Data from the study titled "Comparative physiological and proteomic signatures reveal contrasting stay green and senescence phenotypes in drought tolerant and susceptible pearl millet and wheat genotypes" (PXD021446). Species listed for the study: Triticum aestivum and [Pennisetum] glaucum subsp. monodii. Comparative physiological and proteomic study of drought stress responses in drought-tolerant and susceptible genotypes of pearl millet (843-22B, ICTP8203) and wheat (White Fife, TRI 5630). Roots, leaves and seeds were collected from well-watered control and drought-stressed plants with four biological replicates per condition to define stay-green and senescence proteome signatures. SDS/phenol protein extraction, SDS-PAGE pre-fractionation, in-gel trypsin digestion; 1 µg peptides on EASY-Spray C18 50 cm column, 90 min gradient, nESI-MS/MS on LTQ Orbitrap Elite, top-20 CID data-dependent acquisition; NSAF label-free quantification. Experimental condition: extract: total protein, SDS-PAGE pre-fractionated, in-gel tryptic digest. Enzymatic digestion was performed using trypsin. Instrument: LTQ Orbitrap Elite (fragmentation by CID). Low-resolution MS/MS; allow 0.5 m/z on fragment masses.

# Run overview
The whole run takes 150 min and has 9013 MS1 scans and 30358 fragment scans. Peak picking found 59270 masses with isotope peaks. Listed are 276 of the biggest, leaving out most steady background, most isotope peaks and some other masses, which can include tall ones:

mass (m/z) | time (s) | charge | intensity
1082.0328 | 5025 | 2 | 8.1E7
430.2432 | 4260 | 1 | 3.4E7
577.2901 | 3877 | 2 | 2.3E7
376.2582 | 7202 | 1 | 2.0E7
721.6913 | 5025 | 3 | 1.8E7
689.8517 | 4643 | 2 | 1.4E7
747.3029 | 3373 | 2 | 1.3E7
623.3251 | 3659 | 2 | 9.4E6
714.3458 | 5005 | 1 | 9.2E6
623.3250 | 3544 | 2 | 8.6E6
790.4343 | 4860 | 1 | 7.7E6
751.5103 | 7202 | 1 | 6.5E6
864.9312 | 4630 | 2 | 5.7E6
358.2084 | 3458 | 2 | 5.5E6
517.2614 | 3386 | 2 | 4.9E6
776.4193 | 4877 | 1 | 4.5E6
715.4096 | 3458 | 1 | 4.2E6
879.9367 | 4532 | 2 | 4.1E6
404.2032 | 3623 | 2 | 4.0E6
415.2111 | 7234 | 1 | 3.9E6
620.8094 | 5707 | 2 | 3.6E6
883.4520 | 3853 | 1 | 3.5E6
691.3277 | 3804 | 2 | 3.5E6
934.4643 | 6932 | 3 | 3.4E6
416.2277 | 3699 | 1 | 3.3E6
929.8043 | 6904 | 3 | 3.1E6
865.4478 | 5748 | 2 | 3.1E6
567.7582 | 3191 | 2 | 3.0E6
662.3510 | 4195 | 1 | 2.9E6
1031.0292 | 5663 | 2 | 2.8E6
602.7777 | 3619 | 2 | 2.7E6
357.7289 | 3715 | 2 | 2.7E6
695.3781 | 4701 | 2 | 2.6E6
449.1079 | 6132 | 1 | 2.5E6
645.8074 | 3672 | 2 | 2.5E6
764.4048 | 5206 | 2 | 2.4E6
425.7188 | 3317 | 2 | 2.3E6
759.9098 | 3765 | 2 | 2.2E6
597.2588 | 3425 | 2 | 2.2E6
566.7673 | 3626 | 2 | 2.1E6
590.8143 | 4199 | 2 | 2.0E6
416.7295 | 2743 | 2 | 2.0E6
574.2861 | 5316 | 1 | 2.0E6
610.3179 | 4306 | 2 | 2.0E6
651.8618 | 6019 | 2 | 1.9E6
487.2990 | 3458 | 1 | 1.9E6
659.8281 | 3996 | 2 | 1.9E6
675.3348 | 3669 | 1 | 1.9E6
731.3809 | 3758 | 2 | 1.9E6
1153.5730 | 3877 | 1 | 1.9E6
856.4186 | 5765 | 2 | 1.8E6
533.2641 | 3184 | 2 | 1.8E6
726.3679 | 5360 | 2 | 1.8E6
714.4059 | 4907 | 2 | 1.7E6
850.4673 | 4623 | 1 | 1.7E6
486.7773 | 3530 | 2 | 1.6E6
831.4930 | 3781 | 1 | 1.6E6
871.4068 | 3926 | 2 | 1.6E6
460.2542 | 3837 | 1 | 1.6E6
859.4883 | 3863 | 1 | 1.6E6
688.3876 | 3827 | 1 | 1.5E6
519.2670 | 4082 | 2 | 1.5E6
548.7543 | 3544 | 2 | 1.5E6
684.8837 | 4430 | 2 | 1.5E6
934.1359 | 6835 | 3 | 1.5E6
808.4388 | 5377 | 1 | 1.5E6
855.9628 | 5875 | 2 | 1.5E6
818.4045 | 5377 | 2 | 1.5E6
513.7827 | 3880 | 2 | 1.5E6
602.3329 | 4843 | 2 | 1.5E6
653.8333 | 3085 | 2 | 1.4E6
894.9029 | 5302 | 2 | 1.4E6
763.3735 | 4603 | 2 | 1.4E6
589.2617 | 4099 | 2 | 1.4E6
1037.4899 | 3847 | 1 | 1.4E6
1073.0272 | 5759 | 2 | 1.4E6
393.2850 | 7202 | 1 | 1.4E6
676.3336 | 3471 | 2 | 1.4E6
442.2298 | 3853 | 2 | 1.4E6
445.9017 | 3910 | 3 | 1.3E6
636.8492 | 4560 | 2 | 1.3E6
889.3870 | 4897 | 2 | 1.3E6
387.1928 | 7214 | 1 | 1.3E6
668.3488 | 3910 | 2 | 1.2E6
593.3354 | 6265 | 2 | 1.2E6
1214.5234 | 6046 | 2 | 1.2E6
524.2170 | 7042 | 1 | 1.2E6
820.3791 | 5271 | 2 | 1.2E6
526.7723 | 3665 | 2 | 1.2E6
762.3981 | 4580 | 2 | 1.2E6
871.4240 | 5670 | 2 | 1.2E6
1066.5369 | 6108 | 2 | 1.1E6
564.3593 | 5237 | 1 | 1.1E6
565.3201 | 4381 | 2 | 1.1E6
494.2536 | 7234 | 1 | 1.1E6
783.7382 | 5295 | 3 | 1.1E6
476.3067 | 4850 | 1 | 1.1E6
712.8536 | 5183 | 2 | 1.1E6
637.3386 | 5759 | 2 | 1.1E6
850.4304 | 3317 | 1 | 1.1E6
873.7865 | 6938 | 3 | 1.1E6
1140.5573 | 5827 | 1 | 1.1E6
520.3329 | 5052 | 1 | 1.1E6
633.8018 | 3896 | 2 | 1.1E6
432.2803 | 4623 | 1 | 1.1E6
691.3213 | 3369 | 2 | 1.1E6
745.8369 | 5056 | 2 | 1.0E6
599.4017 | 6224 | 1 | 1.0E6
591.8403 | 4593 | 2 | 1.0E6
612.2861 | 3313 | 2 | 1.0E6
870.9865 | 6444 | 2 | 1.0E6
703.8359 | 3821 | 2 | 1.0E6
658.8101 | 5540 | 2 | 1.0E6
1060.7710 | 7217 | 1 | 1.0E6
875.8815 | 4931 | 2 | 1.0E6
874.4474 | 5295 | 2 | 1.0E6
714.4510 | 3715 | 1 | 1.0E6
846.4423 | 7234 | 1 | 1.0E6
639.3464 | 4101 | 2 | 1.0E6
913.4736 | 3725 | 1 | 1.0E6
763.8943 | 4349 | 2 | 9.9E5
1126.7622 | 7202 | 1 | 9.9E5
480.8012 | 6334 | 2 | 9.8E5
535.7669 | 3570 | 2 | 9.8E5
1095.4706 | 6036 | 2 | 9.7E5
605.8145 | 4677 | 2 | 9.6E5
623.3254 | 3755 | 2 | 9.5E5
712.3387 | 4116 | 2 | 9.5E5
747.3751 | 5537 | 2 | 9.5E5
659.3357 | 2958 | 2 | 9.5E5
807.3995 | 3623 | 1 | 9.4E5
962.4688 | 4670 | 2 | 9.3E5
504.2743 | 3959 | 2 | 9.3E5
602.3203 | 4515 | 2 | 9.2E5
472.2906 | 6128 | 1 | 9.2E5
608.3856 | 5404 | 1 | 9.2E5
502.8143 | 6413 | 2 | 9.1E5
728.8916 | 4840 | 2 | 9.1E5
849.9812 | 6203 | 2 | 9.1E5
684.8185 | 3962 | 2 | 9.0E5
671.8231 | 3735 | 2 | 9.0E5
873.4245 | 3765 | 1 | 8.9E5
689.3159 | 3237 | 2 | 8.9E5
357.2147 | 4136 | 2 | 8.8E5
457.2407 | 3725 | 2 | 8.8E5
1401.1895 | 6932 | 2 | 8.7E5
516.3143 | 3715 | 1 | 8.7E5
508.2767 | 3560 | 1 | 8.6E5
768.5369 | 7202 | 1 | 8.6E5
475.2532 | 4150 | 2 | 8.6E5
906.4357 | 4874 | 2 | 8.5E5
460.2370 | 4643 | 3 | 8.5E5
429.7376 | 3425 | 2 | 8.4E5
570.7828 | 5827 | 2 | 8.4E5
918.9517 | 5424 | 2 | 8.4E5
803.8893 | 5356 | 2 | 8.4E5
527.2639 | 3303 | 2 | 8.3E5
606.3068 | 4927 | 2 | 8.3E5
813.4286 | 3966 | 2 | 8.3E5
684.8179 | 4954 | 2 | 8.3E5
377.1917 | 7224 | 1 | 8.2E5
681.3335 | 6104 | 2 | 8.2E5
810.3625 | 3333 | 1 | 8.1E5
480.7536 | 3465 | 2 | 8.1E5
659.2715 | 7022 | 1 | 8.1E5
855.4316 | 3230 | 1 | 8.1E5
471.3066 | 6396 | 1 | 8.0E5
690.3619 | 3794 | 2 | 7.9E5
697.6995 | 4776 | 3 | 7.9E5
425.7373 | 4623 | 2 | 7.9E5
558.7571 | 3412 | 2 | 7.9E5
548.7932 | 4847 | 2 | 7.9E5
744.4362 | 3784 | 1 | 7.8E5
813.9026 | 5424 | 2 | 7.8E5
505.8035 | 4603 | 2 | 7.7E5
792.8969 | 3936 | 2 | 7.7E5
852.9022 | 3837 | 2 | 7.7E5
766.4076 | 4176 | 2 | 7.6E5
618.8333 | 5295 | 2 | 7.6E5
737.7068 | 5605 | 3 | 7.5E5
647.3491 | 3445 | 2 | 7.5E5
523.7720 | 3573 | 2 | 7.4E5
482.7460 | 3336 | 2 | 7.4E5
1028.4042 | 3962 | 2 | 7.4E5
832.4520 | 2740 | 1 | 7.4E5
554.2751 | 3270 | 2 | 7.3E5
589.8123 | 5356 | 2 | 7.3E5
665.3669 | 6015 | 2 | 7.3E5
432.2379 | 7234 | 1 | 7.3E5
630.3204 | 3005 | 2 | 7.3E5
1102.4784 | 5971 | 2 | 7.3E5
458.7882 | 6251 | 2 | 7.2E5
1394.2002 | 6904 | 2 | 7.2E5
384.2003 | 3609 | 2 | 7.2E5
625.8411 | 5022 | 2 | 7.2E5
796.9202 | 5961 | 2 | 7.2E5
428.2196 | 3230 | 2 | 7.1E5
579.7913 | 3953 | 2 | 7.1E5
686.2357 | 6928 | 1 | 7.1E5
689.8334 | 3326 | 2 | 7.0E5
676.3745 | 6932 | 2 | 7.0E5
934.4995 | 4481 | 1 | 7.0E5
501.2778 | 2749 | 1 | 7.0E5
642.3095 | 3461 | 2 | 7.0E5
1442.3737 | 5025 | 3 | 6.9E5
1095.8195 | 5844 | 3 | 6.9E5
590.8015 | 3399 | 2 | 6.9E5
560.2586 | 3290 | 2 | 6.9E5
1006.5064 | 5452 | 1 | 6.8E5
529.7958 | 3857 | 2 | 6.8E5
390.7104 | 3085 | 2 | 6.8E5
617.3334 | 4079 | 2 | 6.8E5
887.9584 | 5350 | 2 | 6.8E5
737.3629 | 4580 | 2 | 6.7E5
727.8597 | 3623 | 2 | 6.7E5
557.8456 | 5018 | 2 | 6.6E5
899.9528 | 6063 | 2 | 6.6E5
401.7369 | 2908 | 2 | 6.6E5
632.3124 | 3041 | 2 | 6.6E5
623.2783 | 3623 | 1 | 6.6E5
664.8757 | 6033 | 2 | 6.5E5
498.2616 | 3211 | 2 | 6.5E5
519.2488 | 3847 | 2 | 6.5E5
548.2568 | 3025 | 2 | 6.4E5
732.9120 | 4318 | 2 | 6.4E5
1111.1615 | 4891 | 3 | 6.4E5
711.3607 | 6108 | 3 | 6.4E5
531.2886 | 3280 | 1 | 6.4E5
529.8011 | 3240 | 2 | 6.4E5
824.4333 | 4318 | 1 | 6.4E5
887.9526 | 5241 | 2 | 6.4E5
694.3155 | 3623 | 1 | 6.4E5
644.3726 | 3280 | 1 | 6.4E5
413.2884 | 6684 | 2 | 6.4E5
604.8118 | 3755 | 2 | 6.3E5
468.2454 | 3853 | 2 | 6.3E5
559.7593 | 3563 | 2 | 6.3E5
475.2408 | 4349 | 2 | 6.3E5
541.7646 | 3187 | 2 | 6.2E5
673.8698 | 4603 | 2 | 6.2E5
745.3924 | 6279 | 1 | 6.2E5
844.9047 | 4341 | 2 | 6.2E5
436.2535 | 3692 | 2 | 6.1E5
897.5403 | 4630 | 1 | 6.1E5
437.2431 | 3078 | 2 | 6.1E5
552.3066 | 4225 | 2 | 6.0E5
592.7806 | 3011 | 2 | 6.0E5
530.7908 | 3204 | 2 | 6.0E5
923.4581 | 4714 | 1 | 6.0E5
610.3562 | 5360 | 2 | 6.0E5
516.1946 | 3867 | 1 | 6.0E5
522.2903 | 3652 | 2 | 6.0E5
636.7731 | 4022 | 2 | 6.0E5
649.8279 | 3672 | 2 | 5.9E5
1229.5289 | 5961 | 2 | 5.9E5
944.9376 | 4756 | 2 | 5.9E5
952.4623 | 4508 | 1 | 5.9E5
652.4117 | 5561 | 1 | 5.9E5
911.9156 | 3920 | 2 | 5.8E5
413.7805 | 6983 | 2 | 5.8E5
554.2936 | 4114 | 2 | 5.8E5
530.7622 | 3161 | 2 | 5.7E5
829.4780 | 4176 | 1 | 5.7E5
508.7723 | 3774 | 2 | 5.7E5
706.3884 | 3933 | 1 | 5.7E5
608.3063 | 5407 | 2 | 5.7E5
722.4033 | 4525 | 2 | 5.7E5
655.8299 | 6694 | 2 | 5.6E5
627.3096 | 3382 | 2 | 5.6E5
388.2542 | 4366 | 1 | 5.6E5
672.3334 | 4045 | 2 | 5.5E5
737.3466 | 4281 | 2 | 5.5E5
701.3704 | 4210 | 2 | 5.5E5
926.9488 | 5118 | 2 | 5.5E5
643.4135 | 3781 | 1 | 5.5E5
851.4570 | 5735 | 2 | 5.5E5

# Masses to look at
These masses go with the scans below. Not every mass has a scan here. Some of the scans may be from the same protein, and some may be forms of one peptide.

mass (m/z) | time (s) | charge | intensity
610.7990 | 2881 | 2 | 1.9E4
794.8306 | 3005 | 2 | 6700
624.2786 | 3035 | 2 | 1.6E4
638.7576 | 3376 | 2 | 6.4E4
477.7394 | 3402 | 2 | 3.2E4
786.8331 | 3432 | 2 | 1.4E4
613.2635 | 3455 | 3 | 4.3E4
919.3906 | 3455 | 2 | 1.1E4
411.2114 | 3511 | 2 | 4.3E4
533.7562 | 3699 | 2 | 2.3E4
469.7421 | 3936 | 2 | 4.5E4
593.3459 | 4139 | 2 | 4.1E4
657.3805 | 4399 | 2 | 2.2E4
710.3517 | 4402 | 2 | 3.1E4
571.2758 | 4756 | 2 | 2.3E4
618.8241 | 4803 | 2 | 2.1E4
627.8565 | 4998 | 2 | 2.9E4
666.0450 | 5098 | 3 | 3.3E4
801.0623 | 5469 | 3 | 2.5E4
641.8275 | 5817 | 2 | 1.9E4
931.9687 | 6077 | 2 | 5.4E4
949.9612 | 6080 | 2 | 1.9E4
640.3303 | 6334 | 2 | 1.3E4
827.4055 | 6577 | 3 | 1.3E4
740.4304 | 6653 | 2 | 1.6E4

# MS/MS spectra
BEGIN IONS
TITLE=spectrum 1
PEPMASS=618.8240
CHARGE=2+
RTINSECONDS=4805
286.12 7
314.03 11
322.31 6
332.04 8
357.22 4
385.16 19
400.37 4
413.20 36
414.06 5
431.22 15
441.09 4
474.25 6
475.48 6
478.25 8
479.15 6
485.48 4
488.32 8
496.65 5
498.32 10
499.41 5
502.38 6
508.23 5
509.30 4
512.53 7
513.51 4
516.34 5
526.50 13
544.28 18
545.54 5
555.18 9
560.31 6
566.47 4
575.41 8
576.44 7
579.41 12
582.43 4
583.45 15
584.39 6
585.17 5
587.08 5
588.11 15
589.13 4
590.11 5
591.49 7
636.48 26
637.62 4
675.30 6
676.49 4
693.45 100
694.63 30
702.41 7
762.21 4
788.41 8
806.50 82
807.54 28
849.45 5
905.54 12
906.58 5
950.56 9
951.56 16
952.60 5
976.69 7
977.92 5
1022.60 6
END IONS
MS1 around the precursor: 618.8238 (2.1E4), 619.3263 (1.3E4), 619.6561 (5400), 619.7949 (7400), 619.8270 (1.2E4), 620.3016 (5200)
Assignments: 322.31 y_2 +FR, 478.25 y_4 +GV, 579.41 y_5 +T, 636.48 y_6 +G, 693.45 y_7 +G, 806.50 y_8 +I, 905.54 y_9 +V, 976.69 y_10 +A, 332.04 b_3 +EMA, 431.22 b_4 +V, 544.28 b_5 +I, 675.30 y_7-H2O, 314.03 b_3-H2O, 413.20 b_4-H2O, 526.50 b_5-H2O, 583.45 b_6-H2O, 516.34 a_5, 414.06 b_4-H2O 13C, 584.39 b_6-H2O 13C, 637.62 y_6 13C, 694.63 y_7 13C, 807.54 y_8 13C, 906.58 y_9 13C
Shortlist:
1. EMAVIGGTGVFR, probability 99%
Source protein: Dirigent protein (LOC123066625, A0A9R1JXG2, Triticum aestivum)

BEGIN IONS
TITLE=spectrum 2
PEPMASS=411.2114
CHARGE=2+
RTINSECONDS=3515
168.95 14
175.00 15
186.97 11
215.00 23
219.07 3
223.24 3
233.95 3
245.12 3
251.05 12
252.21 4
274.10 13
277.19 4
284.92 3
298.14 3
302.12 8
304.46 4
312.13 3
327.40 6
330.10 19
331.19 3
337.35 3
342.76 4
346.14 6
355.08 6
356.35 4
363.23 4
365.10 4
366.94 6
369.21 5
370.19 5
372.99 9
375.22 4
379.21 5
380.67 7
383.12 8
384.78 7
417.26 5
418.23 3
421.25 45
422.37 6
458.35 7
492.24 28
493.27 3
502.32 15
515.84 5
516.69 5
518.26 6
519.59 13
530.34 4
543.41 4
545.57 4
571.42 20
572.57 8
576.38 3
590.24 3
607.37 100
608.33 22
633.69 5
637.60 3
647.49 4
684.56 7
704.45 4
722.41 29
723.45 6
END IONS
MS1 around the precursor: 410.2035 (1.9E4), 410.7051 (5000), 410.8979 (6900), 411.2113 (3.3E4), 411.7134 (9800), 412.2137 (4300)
Assignments: 175.00 y_1 +R, 274.10 y_2 +V, 421.25 y_3 +F, 492.24 y_4 +A, 607.37 y_5 +D, 722.41 y_6 +D, 215.00 b_2 +VD, 330.10 b_3 +D, 312.13 b_3-H2O, 383.12 b_4-H2O, 186.97 a_2, 302.12 a_3, 422.37 y_3 13C, 493.27 y_4 13C, 608.33 y_5 13C, 723.45 y_6 13C
Shortlist:
1. VDDAFVR, probability 99%
Source protein: Uncharacterized protein (CFC21_065971, A0A9R1H4J9, Triticum aestivum)

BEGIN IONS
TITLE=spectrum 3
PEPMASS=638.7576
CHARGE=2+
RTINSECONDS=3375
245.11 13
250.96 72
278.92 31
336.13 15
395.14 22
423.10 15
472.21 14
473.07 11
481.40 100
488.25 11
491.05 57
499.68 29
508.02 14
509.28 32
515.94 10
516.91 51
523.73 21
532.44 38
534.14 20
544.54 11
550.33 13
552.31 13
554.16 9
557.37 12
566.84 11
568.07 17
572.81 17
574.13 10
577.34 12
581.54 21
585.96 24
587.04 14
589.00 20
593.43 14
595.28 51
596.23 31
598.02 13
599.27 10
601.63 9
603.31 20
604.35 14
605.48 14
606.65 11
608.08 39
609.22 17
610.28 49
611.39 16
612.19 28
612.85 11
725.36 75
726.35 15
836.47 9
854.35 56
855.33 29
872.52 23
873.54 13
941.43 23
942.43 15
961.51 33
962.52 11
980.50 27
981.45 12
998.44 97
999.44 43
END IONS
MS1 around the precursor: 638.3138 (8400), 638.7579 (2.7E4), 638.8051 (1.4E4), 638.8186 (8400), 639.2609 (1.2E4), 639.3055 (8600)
Assignments: 509.28 y_4, 610.28 y_5 +T, 725.36 y_6 +D, 854.35 y_7 +E, 941.43 y_8 +S, 998.44 y_9 +G, 499.68 y_9²⁺, 336.13 b_3 +DYG, 423.10 b_4 +S, 552.31 b_5 +E, 534.14 b_5-H2O, 395.14 y_3 or a_4, 611.39 y_5 13C, 726.35 y_6 13C, 855.33 y_7 13C, 942.43 y_8 13C, 999.44 y_9 13C
Shortlist:
1. DYGSEDTNGYR, probability 99%
Source protein: Hyaluronan/mRNA-binding protein domain-containing protein (CFC21_008402, A0A9R1DG76, Triticum aestivum)

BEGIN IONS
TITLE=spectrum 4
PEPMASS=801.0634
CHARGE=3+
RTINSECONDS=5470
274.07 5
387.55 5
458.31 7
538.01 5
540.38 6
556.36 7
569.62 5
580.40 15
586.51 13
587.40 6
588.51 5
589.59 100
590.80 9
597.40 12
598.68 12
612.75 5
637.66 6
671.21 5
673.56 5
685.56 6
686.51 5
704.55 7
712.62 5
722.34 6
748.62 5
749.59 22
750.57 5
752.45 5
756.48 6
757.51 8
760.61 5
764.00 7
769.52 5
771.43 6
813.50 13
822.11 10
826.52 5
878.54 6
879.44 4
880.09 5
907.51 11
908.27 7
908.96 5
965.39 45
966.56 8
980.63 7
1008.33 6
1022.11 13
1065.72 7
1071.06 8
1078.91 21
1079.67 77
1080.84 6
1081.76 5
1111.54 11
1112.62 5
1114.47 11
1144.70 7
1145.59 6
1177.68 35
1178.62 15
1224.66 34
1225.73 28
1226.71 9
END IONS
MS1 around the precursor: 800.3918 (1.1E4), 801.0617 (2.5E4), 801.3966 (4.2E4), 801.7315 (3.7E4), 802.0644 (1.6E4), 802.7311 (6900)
Assignments: 458.31 y_4, 586.51 y_5 +Q, 749.59 y_6 +Y, 878.54 y_7 +E, 1177.68 y_10 +PDS, 589.59 y_10²⁺, 907.51 y_16²⁺, 1078.91 y_19²⁺ +DID, 1144.70 y_20²⁺ +M, 1111.54 b_10, 556.36 b_10²⁺, 1224.66 b_11 +I, 1114.47 b_20²⁺, 580.40 y_10-H2O²⁺, 965.39 y_8 or y_17²⁺, 587.40 y_5 13C, 750.57 y_6 13C, 1112.62 b_10 13C, 1178.62 y_10 13C, 1225.73 b_11 13C
Shortlist:
1. LMDIDSEHLGIPDSEYQAIVR, probability 99%
Source protein: DNA sliding clamp PCNA (CFC21_085156, A0A9R1IBM0, Triticum aestivum)

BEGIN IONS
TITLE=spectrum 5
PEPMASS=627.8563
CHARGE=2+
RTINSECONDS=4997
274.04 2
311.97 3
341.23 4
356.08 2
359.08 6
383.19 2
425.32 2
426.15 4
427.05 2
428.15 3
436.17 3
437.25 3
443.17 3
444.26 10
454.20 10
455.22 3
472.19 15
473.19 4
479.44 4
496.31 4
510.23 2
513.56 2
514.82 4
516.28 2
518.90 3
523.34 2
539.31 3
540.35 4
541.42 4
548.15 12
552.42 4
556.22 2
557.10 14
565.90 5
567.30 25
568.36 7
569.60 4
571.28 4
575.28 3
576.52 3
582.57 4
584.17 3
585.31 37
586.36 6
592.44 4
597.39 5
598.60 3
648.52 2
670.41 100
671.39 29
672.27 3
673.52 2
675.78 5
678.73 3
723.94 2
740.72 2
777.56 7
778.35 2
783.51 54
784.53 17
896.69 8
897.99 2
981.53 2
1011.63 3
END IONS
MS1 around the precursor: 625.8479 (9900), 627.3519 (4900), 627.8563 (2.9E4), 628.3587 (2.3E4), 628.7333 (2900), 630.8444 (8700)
Assignments: 444.26 y_4, 670.41 y_6 +PE, 783.51 y_7 +L, 1011.63 y_9 +DI, 557.10 y_10²⁺ +T, 359.08 b_4, 472.19 b_5 +I, 585.31 b_6 +L, 981.53 b_10, 341.23 b_4-H2O, 454.20 b_5-H2O, 567.30 b_6-H2O, 473.19 b_5 13C, 568.36 b_6-H2O 13C, 586.36 b_6 13C, 671.39 y_6 13C, 784.53 y_7 13C
Shortlist:
1. AATDILPEGLVR, probability 99%
Source protein: Ubiquitin-like modifier-activating enzyme 5 (CFC21_107399, A0A9R1MG28, Triticum aestivum)

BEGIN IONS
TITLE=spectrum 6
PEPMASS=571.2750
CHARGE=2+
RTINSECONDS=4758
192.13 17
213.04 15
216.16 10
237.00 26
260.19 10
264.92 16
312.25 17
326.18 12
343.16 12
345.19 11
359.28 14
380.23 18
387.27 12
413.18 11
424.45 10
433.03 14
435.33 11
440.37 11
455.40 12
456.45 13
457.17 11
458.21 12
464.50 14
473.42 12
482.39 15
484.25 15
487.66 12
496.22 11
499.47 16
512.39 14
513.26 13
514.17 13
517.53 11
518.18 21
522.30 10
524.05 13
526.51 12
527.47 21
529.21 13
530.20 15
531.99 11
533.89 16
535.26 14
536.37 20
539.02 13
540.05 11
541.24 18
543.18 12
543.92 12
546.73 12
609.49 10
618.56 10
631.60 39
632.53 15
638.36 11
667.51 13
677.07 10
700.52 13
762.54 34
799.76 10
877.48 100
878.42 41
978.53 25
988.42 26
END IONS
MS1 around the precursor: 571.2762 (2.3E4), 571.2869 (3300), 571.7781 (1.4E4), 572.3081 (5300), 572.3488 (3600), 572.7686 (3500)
Assignments: 260.19 y_2 +LK, 518.18 y_4 +EE, 631.60 y_5 +L, 762.54 y_6 +M, 877.48 y_7 +D, 978.53 y_8 +T, 380.23 b_3 +YTD, 632.53 y_5 13C, 878.42 y_7 13C
Shortlist:
1. YTDMLEELK, probability 98%
Source protein: Damage-control phosphatase ARMT1-like metal-binding domain-containing protein (LOC123165060, A0A3B6TPT2, Triticum aestivum)

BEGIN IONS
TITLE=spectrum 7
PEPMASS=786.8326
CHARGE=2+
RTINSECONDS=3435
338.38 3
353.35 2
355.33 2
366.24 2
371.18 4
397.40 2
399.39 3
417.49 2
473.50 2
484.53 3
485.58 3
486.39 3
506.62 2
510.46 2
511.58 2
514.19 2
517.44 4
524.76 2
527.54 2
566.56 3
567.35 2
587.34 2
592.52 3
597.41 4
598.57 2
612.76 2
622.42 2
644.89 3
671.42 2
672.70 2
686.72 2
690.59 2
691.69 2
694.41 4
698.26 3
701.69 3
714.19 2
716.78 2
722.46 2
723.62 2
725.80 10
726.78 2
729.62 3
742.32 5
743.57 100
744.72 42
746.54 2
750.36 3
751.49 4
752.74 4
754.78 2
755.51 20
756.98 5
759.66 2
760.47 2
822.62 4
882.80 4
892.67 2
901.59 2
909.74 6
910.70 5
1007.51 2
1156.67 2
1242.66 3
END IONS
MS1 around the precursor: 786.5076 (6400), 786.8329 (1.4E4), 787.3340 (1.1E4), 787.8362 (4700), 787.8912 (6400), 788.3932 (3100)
Assignments: 338.38 y_2 +YR, 566.56 y_4 +EV, 694.41 y_5 +Q, 822.62 y_6 +Q, 909.74 y_7 +S, 1242.66 y_10 +SDM, 743.57 y_12²⁺ +NE, 751.49 b_7, 1007.51 b_9 +QQ
Shortlist:
1. SNESDMSQQEVYR, probability 90%
Source protein: Obtusifoliol 14-alpha demethylase (CYP51, P93596, Triticum aestivum)

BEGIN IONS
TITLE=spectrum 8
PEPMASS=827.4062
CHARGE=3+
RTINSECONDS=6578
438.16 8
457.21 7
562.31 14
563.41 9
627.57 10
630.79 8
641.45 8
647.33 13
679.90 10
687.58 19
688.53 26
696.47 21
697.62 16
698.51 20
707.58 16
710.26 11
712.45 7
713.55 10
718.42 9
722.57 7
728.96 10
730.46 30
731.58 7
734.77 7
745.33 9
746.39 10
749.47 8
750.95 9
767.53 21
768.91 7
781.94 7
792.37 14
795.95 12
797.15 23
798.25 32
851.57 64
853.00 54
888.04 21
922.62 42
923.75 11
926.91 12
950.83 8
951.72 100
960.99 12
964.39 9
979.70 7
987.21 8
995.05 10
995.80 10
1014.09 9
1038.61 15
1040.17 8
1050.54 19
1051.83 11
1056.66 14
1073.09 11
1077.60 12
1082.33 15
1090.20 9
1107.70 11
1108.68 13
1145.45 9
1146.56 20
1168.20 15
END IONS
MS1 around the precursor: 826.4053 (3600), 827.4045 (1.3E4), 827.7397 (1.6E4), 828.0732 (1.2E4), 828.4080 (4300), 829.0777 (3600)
Assignments: 851.57 y_7, 922.62 y_8 +A, 1050.54 y_9 +Q, 687.58 y_12²⁺ +PLL, 1107.70 b_10, 562.31 b_5-H2O, 746.39 b_7-H2O, 1146.56 y_21²⁺ or y_10-NH3, 923.75 y_8 13C
Shortlist:
1. [Acetyl]-M[Oxidation]ESSSPSVPFPLLQAPVESTYR, probability 35%
Source protein: Damage-control phosphatase ARMT1-like metal-binding domain-containing protein (LOC123165060, A0A3B6TPT2, Triticum aestivum), if the peptide is right

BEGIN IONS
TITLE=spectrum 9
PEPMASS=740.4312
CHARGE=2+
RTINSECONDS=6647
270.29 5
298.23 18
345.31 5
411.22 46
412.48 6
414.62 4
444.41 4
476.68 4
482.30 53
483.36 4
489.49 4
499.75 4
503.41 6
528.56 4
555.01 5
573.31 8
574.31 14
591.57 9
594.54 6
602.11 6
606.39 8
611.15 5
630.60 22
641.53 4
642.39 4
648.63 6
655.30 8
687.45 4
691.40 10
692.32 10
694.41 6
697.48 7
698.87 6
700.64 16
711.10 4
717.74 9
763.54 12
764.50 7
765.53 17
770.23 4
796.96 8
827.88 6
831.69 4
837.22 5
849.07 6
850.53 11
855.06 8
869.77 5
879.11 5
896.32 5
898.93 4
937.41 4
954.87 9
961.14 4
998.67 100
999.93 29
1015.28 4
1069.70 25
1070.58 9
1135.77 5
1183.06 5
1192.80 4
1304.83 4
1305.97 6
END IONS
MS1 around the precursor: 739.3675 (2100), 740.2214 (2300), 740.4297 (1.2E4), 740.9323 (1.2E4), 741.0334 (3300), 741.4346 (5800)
Assignments: 345.31 y_3 +GLR, 444.41 y_4 +V, 573.31 y_5 +E, 630.60 y_6 +G, 717.74 y_7 +S, 998.67 y_10 +PAI, 1069.70 y_11 +A, 648.63 y_13²⁺ +LL, 298.23 b_3 +[Acetyl]-AAL, 411.22 b_4 +L, 482.30 b_5 +A, 763.54 b_8 +PAI, 850.53 b_9 +S, 1135.77 b_12 +GEV, 1192.80 b_13 +G, 1305.97 b_14 +L, 483.36 b_5 13C, 764.50 b_8 13C, 1070.58 y_11 13C
Shortlist:
1. [Acetyl]-AALLAPAISGEVGLR, probability 99%
Source protein: HVA22-like protein (CAMPLR22A2D_LOCUS1906, A0A9R1JFM8, Triticum aestivum)

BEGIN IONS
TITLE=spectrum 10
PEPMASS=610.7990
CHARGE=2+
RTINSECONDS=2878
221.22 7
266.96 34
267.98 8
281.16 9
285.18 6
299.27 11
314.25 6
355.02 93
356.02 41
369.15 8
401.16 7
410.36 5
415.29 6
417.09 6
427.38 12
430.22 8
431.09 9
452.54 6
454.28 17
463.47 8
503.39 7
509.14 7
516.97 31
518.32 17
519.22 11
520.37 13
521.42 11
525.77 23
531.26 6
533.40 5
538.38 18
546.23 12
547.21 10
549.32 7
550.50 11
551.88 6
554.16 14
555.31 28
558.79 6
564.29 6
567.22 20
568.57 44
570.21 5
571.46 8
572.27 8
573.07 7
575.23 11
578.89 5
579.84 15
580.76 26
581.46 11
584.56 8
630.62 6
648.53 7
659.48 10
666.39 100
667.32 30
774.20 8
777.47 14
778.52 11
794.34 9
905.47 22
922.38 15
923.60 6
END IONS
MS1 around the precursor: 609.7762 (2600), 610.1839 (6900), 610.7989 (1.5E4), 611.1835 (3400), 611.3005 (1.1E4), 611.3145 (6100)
Assignments: 454.28 y_4, 285.18 y_5²⁺ +D, 666.39 y_6 +P, 794.34 y_7 +Q, 922.38 y_8 +Q, 525.77 y_9²⁺ +Q, 299.27 b_3 +LGQ, 427.38 b_4 +Q, 555.31 b_5 +Q, 905.47 y_8-NH3, 516.97 y_9-H2O²⁺, 281.16 b_3-H2O, 410.36 b_4-NH3, 538.38 b_5-NH3, 667.32 y_6 13C
Shortlist:
1. LGQQQPDGSYK, probability 99%
Source protein: Costars family protein (LOC123087237, A0A1D5X5V5, Triticum aestivum)

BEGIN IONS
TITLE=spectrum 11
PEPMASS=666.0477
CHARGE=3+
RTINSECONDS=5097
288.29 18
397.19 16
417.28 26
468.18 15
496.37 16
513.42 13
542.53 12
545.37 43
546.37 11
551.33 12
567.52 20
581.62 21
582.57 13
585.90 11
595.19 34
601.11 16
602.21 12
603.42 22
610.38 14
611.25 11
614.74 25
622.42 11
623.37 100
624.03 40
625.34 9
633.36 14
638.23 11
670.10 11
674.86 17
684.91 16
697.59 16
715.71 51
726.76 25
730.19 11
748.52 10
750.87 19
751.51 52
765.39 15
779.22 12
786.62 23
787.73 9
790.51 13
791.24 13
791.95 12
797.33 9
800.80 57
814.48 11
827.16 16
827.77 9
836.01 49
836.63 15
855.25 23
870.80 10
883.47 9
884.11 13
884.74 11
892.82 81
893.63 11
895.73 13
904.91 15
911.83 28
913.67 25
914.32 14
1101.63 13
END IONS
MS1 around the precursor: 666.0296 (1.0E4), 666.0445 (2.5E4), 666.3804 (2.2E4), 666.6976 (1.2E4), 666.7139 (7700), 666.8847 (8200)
Assignments: no ion series assigned
Shortlist: unassigned

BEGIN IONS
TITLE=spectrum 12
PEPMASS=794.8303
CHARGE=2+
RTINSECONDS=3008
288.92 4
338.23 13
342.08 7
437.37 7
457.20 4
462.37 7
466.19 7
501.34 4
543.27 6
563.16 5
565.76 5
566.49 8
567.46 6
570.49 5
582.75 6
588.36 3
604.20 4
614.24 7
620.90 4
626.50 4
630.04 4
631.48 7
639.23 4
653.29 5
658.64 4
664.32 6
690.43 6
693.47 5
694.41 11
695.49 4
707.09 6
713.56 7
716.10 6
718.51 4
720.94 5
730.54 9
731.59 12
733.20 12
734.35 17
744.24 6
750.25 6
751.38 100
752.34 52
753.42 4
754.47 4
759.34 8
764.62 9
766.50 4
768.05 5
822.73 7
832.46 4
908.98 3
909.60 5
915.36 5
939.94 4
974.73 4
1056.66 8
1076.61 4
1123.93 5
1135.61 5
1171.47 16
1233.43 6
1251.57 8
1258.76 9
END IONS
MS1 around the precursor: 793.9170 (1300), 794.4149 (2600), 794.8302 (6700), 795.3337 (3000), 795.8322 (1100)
Relative to scan 7, the neutral mass is about 16.00 Da heavier. Recurring here: that scan's y_2, y_4, y_5 and y_7. Shifted by that mass, divided by the ion's charge: scan 7's y_10 to 1258.76, y_12²⁺ to 751.38.
Assignments: 338.23 y_2 +YR, 437.37 y_3 +V, 566.49 y_4 +E, 694.41 y_5 +Q, 909.60 y_7 +SQ, 1056.66 y_8 +M[Oxidation], 1171.47 y_9 +D, 1258.76 y_10 +S, 751.38 y_12²⁺ +NE, 1251.57 b_11, 750.25 b_7-NH3, 1135.61 b_10-NH3, 1233.43 b_11-H2O, 695.49 y_5 13C
Shortlist:
1. SNESDM[Oxidation]SQQEVYR, probability 99%
Source protein: Obtusifoliol 14-alpha demethylase (CYP51, P93596, Triticum aestivum)

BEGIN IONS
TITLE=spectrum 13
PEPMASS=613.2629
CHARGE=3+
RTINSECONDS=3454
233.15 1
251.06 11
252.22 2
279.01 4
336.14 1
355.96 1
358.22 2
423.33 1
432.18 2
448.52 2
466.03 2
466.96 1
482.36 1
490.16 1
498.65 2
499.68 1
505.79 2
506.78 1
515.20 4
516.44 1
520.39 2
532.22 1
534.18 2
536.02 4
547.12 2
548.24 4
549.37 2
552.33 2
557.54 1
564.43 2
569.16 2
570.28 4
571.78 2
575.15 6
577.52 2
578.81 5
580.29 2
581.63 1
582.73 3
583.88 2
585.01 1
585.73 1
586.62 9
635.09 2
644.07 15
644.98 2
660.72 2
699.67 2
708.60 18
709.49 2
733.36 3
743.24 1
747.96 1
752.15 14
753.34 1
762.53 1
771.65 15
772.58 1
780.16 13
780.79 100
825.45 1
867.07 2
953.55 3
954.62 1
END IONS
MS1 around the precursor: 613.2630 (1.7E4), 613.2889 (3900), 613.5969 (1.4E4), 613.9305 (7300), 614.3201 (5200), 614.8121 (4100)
Assignments: 580.29 y_6, 536.02 y_10²⁺, 586.62 y_11²⁺ +T, 644.07 y_12²⁺ +D, 708.60 y_13²⁺ +E, 752.15 y_14²⁺ +S, 780.79 y_15²⁺ +G, 575.15 y_16³⁺ +Y, 279.01 b_2 +DY, 251.06 a_2, 771.65 y_15-H2O²⁺ or y_15-NH3²⁺
Shortlist:
1. DYGSEDTNGYRGGYGAR, probability 99%
Source protein: Hyaluronan/mRNA-binding protein domain-containing protein (CFC21_008402, A0A9R1DG76, Triticum aestivum)

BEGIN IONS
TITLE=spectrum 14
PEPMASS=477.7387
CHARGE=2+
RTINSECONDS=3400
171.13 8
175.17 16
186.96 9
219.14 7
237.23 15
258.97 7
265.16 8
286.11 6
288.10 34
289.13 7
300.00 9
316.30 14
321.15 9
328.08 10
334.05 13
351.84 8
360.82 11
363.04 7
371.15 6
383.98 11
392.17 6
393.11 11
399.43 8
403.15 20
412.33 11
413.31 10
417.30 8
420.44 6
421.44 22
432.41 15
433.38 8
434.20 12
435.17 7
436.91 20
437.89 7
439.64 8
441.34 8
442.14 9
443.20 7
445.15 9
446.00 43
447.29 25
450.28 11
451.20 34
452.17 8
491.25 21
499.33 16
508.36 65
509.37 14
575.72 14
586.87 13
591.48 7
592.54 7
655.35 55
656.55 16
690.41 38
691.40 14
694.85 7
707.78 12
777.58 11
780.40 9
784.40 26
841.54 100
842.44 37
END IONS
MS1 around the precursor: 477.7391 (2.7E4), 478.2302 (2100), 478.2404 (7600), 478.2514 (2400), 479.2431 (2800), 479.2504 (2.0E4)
Assignments: 175.17 y_1 +R, 288.10 y_2 +I, 451.20 y_3 +Y, 508.36 y_4 +G, 655.35 y_5 +M[Oxidation], 784.40 y_6 +E, 841.54 y_7 +G, 421.44 y_7²⁺, 171.13 b_2 +IG, 447.29 b_4 +EM[Oxidation], 780.40 b_7 +GYI, 452.17 y_3 13C, 509.37 y_4 13C, 842.44 y_7 13C
Shortlist:
1. IGEM[Oxidation]GYIR, probability 99%
Source protein: DNA sliding clamp PCNA (CFC21_085156, A0A9R1IBM0, Triticum aestivum)

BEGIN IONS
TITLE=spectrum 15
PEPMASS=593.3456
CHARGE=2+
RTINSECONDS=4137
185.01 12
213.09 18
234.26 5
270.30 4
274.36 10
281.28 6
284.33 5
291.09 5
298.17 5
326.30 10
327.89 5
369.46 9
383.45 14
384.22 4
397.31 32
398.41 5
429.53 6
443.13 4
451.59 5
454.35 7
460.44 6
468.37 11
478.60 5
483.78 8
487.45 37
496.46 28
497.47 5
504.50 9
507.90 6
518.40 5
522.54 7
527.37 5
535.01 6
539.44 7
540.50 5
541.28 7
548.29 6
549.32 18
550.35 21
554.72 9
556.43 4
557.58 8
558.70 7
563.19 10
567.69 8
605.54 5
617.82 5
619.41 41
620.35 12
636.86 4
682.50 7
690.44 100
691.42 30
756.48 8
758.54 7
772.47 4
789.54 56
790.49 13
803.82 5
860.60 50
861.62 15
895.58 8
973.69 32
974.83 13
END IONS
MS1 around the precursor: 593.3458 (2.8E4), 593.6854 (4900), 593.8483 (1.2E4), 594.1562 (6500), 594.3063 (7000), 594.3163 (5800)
Assignments: 234.26 y_2 +SK, 291.09 y_3 +G, 504.50 y_5 +NV, 619.41 y_6 +D, 690.44 y_7 +A, 789.54 y_8 +V, 860.60 y_9 +A, 973.69 y_10 +I, 487.45 y_10²⁺, 213.09 b_2 +VL, 326.30 b_3 +I, 397.31 b_4 +A, 496.46 b_5 +V, 567.69 b_6 +A, 682.50 b_7 +D, 895.58 b_9 +NV, 274.36 y_3-NH3, 772.47 y_8-NH3, 369.46 a_4, 468.37 a_5, 539.44 a_6, 398.41 b_4 13C, 497.47 b_5 13C, 620.35 y_6 13C, 691.42 y_7 13C, 790.49 y_8 13C, 861.62 y_9 13C, 974.83 y_10 13C
Shortlist:
1. VLIAVADNVGSK, probability 99%
Source protein: 60S acidic ribosomal protein P0 (CFC21_103148, A0A9R1ND08, Triticum aestivum)

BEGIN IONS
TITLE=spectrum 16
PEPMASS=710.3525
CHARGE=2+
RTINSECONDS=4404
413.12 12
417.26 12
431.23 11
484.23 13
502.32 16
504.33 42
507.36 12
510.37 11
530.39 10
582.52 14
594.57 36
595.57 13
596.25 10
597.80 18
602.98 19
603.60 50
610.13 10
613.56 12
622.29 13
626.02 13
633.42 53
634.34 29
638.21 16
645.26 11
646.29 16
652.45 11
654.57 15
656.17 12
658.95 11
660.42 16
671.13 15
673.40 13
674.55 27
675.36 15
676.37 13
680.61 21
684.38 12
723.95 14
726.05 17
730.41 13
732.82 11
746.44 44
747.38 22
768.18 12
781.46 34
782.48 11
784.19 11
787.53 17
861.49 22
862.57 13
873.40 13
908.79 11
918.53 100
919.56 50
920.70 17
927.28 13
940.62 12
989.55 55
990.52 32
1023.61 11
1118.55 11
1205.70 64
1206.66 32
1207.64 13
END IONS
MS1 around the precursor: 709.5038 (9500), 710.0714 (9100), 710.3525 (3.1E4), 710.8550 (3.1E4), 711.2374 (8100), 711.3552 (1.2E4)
Assignments: 417.26 y_3 +LER, 504.33 y_4 +S, 633.42 y_5 +E, 746.44 y_6 +I, 861.49 y_7 +D, 918.53 y_8 +G, 989.55 y_9 +A, 1118.55 y_10 +E, 1205.70 y_11 +S, 603.60 y_11²⁺, 431.23 b_4, 502.32 b_5 +A, 787.53 b_8 +GDI, 484.23 b_5-H2O, 634.34 y_5 13C, 747.38 y_6 13C, 862.57 y_7 13C, 919.56 y_8 13C, 990.52 y_9 13C, 1206.66 y_11 13C
Shortlist:
1. TLSEAGDIESLER, probability 99%
Source protein: Armadillo-like repeats domain-containing protein (CFC21_024529, A0A9R1EGJ8, Triticum aestivum)

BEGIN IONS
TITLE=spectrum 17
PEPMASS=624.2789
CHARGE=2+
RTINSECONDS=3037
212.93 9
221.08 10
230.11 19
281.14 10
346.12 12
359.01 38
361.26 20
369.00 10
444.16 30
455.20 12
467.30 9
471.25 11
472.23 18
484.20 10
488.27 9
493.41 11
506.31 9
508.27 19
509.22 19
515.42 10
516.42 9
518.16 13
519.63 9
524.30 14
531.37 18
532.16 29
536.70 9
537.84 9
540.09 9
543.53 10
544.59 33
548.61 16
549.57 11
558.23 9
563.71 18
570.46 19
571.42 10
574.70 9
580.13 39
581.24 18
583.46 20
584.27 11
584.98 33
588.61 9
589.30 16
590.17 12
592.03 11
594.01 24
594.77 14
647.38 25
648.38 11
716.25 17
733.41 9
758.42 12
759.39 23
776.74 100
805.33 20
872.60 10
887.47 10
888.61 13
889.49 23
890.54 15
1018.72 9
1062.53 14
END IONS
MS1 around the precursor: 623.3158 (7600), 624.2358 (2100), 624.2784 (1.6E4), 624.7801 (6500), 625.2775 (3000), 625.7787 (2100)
Assignments: 346.12 y_2 +K[Carbamyl]R, 647.38 y_5 +DGE, 889.49 y_7 +IE, 230.11 b_2 +ND, 359.01 b_3 +E, 472.23 b_4 +I, 716.25 b_6 +ED, 759.39 y_6-NH3, 455.20 b_4-NH3, 444.16 a_4, 648.38 y_5 13C, 890.54 y_7 13C
Shortlist:
1. NDEIEDGEK[Carbamyl]R, probability 90%
Source protein: Damage-control phosphatase ARMT1-like metal-binding domain-containing protein (LOC123165060, A0A3B6TPT2, Triticum aestivum)

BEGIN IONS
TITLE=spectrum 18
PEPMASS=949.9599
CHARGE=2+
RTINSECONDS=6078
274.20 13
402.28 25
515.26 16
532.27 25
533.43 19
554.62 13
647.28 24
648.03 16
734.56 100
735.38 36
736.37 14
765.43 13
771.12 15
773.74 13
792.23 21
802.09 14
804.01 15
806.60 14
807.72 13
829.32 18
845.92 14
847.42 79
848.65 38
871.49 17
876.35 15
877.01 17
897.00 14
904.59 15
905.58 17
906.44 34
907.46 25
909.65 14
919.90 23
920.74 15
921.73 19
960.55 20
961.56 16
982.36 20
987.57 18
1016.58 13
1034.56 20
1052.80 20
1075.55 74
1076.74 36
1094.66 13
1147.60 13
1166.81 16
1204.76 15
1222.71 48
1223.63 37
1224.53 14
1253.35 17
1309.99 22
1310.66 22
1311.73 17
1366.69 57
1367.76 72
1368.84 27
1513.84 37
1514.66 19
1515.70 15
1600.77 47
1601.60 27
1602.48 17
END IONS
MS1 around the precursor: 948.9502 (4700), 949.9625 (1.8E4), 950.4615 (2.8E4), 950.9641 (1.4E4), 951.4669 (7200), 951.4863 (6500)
Assignments: 274.20 y_2 +VR, 532.27 y_4 +EE, 647.28 y_5 +D, 734.56 y_6 +S, 847.42 y_7 +L, 960.55 y_8 +I, 1075.55 y_9 +D, 1222.71 y_10 +F, 1366.69 y_12 +GS, 1513.84 y_13 +F, 1600.77 y_14 +S, 921.73 y_17²⁺ +AGI, 1367.76 b_14, 1034.56 b_11-H2O, 1147.60 b_12-H2O, 515.26 b_6-H2O or y_4-NH3, 735.38 y_6 13C, 1076.74 y_9 13C, 1223.63 y_10 13C, 1368.84 b_14 13C, 1514.66 y_13 13C, 1601.60 y_14 13C
Shortlist:
1. GAGISFGSFDILSDEEVR, probability 99%
Source protein: Thioredoxin domain-containing protein (LOC123123007, A0A3B5YW44, Triticum aestivum)

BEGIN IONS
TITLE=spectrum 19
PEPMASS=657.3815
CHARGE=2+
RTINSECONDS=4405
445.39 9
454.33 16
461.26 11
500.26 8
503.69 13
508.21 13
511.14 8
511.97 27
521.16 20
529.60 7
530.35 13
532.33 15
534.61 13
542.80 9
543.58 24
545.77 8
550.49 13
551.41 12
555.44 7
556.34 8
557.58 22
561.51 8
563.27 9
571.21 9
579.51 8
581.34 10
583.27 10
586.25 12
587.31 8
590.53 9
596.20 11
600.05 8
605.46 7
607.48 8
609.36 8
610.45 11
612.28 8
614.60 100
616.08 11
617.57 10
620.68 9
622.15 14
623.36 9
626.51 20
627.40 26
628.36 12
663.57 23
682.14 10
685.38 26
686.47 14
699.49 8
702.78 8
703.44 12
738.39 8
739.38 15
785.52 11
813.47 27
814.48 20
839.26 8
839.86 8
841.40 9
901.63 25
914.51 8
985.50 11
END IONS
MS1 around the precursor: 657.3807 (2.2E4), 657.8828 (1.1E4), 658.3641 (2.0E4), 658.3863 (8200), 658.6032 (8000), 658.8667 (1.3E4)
Assignments: no ion series assigned
Shortlist: no confident match

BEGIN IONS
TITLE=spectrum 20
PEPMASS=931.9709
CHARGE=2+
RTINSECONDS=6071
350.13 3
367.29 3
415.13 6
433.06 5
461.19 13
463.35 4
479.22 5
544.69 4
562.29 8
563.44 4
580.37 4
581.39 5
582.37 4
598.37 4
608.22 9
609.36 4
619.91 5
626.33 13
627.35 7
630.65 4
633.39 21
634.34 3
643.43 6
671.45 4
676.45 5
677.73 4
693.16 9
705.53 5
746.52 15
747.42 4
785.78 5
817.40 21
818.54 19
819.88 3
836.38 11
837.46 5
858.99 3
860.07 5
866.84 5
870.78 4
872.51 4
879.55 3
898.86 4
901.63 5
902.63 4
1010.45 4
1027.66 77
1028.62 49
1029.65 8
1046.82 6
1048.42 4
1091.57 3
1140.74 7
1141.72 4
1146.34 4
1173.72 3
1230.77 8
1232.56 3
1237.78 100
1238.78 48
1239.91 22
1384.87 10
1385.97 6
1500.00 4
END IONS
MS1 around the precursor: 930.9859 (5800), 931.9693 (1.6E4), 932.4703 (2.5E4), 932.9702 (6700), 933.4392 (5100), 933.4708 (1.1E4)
Assignments: 562.29 y_5, 633.39 y_6 +A, 746.52 y_7 +L, 817.40 y_8 +A, 1027.66 y_10 +PI, 1140.74 y_11 +L, 1237.78 y_12 +P, 1384.87 y_13 +F, 693.16 y_13²⁺, 1500.00 y_14 +D, 479.22 b_4, 626.33 b_5 +F, 836.38 b_7 +PL, 1230.77 b_11, 461.19 b_4-H2O, 608.22 b_5-H2O, 705.53 b_6-H2O, 598.37 a_5, 627.35 b_5 13C, 634.34 y_6 13C, 747.42 y_7 13C, 837.46 b_7 13C, 1028.62 y_10 13C, 1141.72 y_11 13C, 1238.78 y_12 13C, 1385.97 y_13 13C
Shortlist:
1. EYADFPLPIALAENSGR, probability 99%
Source protein: Translocase of chloroplast (LOC123092820, W5DXF3, Triticum aestivum)

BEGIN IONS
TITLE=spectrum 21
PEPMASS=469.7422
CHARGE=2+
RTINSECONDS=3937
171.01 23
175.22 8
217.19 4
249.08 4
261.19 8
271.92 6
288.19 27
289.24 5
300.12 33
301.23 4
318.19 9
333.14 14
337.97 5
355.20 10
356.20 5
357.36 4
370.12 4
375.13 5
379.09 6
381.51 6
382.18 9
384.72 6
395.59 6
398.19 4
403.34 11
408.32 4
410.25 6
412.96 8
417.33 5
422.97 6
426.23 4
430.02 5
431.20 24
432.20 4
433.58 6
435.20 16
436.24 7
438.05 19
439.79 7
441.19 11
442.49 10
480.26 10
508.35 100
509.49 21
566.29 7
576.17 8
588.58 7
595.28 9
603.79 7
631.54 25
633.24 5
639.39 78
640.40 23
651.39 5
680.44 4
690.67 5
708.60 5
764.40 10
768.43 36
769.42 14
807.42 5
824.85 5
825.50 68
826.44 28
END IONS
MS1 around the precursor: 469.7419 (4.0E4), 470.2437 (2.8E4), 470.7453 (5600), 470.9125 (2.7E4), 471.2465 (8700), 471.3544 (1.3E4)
Compared with scan 14, the neutral mass is about 15.99 Da lighter. Recurring here: that scan's b_2, y_1, y_2 and y_4. Moved by the same mass: scan 14's b_4 to 431.20, b_7 to 764.40, y_5 to 639.39, y_6 to 768.43, y_7 to 825.50.
Assignments: 175.22 y_1 +R, 288.19 y_2 +I, 508.35 y_4 +GY, 639.39 y_5 +M, 768.43 y_6 +E, 384.72 y_6²⁺, 825.50 y_7 +G, 171.01 b_2 +IG, 300.12 b_3 +E, 431.20 b_4 +M, 651.39 b_6 +GY, 764.40 b_7 +I, 807.42 y_7-H2O, 633.24 b_6-H2O, 432.20 b_4 13C, 509.49 y_4 13C, 640.40 y_5 13C, 769.42 y_6 13C, 826.44 y_7 13C
Shortlist:
1. IGEMGYIR, probability 99%
Source protein: DNA sliding clamp PCNA (CFC21_085156, A0A9R1IBM0, Triticum aestivum)

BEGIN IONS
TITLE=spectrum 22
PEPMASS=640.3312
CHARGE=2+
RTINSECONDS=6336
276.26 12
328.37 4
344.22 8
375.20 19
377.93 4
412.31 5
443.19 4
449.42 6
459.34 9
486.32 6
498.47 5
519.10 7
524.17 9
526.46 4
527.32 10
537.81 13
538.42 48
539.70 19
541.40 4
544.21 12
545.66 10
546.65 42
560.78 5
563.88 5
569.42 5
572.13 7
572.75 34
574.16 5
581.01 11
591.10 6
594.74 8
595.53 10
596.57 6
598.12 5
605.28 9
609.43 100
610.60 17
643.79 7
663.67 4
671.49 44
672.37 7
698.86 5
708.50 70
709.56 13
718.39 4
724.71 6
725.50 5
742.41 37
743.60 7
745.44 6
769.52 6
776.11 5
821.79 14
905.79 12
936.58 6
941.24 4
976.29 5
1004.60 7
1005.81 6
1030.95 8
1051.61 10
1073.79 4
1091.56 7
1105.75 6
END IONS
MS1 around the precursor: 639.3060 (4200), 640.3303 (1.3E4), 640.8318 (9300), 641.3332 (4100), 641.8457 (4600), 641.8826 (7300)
Assignments: 276.26 y_2 +TR, 375.20 y_3 +V, 538.42 y_4 +Y, 609.43 y_5 +A, 708.50 y_6 +V, 821.79 y_7 +L, 936.58 y_8 +D, 1051.61 y_9 +D, 526.46 y_9²⁺, 344.22 b_3 +DLD, 459.34 b_4 +D, 671.49 b_6 +LV, 742.41 b_7 +A, 1004.60 b_9 +YV, 1105.75 b_10 +T, 610.60 y_5 13C, 672.37 b_6 13C, 709.56 y_6 13C, 743.60 b_7 13C
Shortlist:
1. DLDDLVAYVTR, probability 99%
Source protein: cis-zeatin O-beta-D-glucosyltransferase (LOC123043852, A0A3B6C3N2, Triticum aestivum)

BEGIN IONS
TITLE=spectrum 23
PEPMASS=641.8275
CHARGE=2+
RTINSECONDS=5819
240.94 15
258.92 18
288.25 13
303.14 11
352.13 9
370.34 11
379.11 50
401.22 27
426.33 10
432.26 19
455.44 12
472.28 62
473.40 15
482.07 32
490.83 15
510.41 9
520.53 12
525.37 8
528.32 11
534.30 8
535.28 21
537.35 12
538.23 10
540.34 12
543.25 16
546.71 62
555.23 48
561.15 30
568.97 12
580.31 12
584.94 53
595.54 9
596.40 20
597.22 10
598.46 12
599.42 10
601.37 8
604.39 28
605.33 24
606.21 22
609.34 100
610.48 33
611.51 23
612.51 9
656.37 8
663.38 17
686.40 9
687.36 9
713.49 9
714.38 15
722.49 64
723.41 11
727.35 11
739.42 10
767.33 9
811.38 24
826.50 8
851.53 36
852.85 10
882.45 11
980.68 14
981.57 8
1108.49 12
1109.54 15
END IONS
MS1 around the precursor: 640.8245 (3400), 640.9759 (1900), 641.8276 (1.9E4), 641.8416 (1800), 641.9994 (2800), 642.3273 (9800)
Assignments: 288.25 y_2 +LR, 401.22 y_3 +L, 472.28 y_4 +A, 609.34 y_5 +H, 722.49 y_6 +L, 851.53 y_7 +E, 426.33 y_7²⁺, 980.68 y_8 +E, 490.83 y_8²⁺, 1109.54 y_9 +E, 303.14 b_2 +[Acetyl]-ME, 432.26 b_3 +E, 561.15 b_4 +E, 811.38 b_6 +LH, 882.45 b_7 +A, 1108.49 b_9 +LL, 543.25 b_4-H2O, 555.23 y_9²⁺ or b_9²⁺, 473.40 y_4 13C, 610.48 y_5 13C, 723.41 y_6 13C, 981.57 y_8 13C
Shortlist:
1. [Acetyl]-MEEELHALLR, probability 99%
Source protein: Ubiquitin-like modifier-activating enzyme 5 (CFC21_107399, A0A9R1MG28, Triticum aestivum)

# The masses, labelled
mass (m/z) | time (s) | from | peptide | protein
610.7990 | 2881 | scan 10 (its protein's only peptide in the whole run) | LGQQQPDGSYK | Costars family protein (A0A1D5X5V5) (rests on one peptide)
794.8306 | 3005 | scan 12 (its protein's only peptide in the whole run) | SNESDM[Oxidation]SQQEVYR | CYP51 (rests on one peptide)
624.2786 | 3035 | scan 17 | NDEIEDGEK[Carbamyl]R | Damage-control phosphatase ARMT1-like metal-binding domain-containing protein (A0A3B6TPT2)
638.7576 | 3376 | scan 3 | DYGSEDTNGYR | Hyaluronan/mRNA-binding protein domain-containing protein (A0A9R1DG76)
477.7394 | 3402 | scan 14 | IGEM[Oxidation]GYIR | DNA sliding clamp PCNA (A0A9R1IBM0)
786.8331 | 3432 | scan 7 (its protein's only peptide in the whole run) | SNESDMSQQEVYR | CYP51 (rests on one peptide)
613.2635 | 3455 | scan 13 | DYGSEDTNGYRGGYGAR | Hyaluronan/mRNA-binding protein domain-containing protein (A0A9R1DG76)
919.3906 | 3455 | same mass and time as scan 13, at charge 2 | DYGSEDTNGYRGGYGAR | Hyaluronan/mRNA-binding protein domain-containing protein (A0A9R1DG76)
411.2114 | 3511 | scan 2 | VDDAFVR | Uncharacterized protein (A0A9R1H4J9)
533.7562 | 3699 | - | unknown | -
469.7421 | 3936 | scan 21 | IGEMGYIR | DNA sliding clamp PCNA (A0A9R1IBM0)
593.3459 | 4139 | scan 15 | VLIAVADNVGSK | 60S acidic ribosomal protein P0 (A0A9R1ND08)
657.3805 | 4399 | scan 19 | unknown | -
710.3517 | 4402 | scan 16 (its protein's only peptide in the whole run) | TLSEAGDIESLER | Armadillo-like repeats domain-containing protein (A0A9R1EGJ8) (rests on one peptide)
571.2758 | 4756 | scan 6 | YTDMLEELK | Damage-control phosphatase ARMT1-like metal-binding domain-containing protein (A0A3B6TPT2)
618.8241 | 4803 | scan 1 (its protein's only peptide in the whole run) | EMAVIGGTGVFR | Dirigent protein (A0A9R1JXG2) (rests on one peptide)
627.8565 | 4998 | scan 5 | AATDILPEGLVR | Ubiquitin-like modifier-activating enzyme 5 (A0A9R1MG28)
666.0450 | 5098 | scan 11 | unknown | -
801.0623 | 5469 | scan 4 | LMDIDSEHLGIPDSEYQAIVR | DNA sliding clamp PCNA (A0A9R1IBM0)
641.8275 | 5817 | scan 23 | [Acetyl]-MEEELHALLR | Ubiquitin-like modifier-activating enzyme 5 (A0A9R1MG28)
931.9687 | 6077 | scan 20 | EYADFPLPIALAENSGR | Translocase of chloroplast (W5DXF3)
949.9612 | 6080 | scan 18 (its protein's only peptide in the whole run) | GAGISFGSFDILSDEEVR | Thioredoxin domain-containing protein (A0A3B5YW44) (rests on one peptide)
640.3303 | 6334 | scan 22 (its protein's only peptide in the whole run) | DLDDLVAYVTR | cis-zeatin O-beta-D-glucosyltransferase (A0A3B6C3N2) (rests on one peptide)
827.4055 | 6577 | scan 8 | [Acetyl]-M[Oxidation]ESSSPSVPFPLLQAPVESTYR (only a guess) | Damage-control phosphatase ARMT1-like metal-binding domain-containing protein (A0A3B6TPT2), if the peptide is right
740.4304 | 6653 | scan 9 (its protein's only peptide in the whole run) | [Acetyl]-AALLAPAISGEVGLR | HVA22-like protein (A0A9R1JFM8) (rests on one peptide)

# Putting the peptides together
- Scans 3 and 13: 2 peptides of Hyaluronan/mRNA-binding protein domain-containing protein (CFC21_008402, A0A9R1DG76, Triticum aestivum). These scans cover residues 99-115 of its 376 residues.
- Scans 4, 14 and 21: 2 peptides of DNA sliding clamp PCNA (CFC21_085156, A0A9R1IBM0, Triticum aestivum). These scans cover residues 118-138 and 248-255 of its 270 residues.
- Scans 5 and 23: 2 peptides of Ubiquitin-like modifier-activating enzyme 5 (CFC21_107399, A0A9R1MG28, Triticum aestivum). These scans cover residues 1-10 and 376-387 of its 425 residues.
- Scans 6 and 17: 2 peptides of Damage-control phosphatase ARMT1-like metal-binding domain-containing protein (LOC123165060, A0A3B6TPT2, Triticum aestivum). These scans cover residues 80-88 and 142-151 of its 365 residues. Scan 8 may belong here too.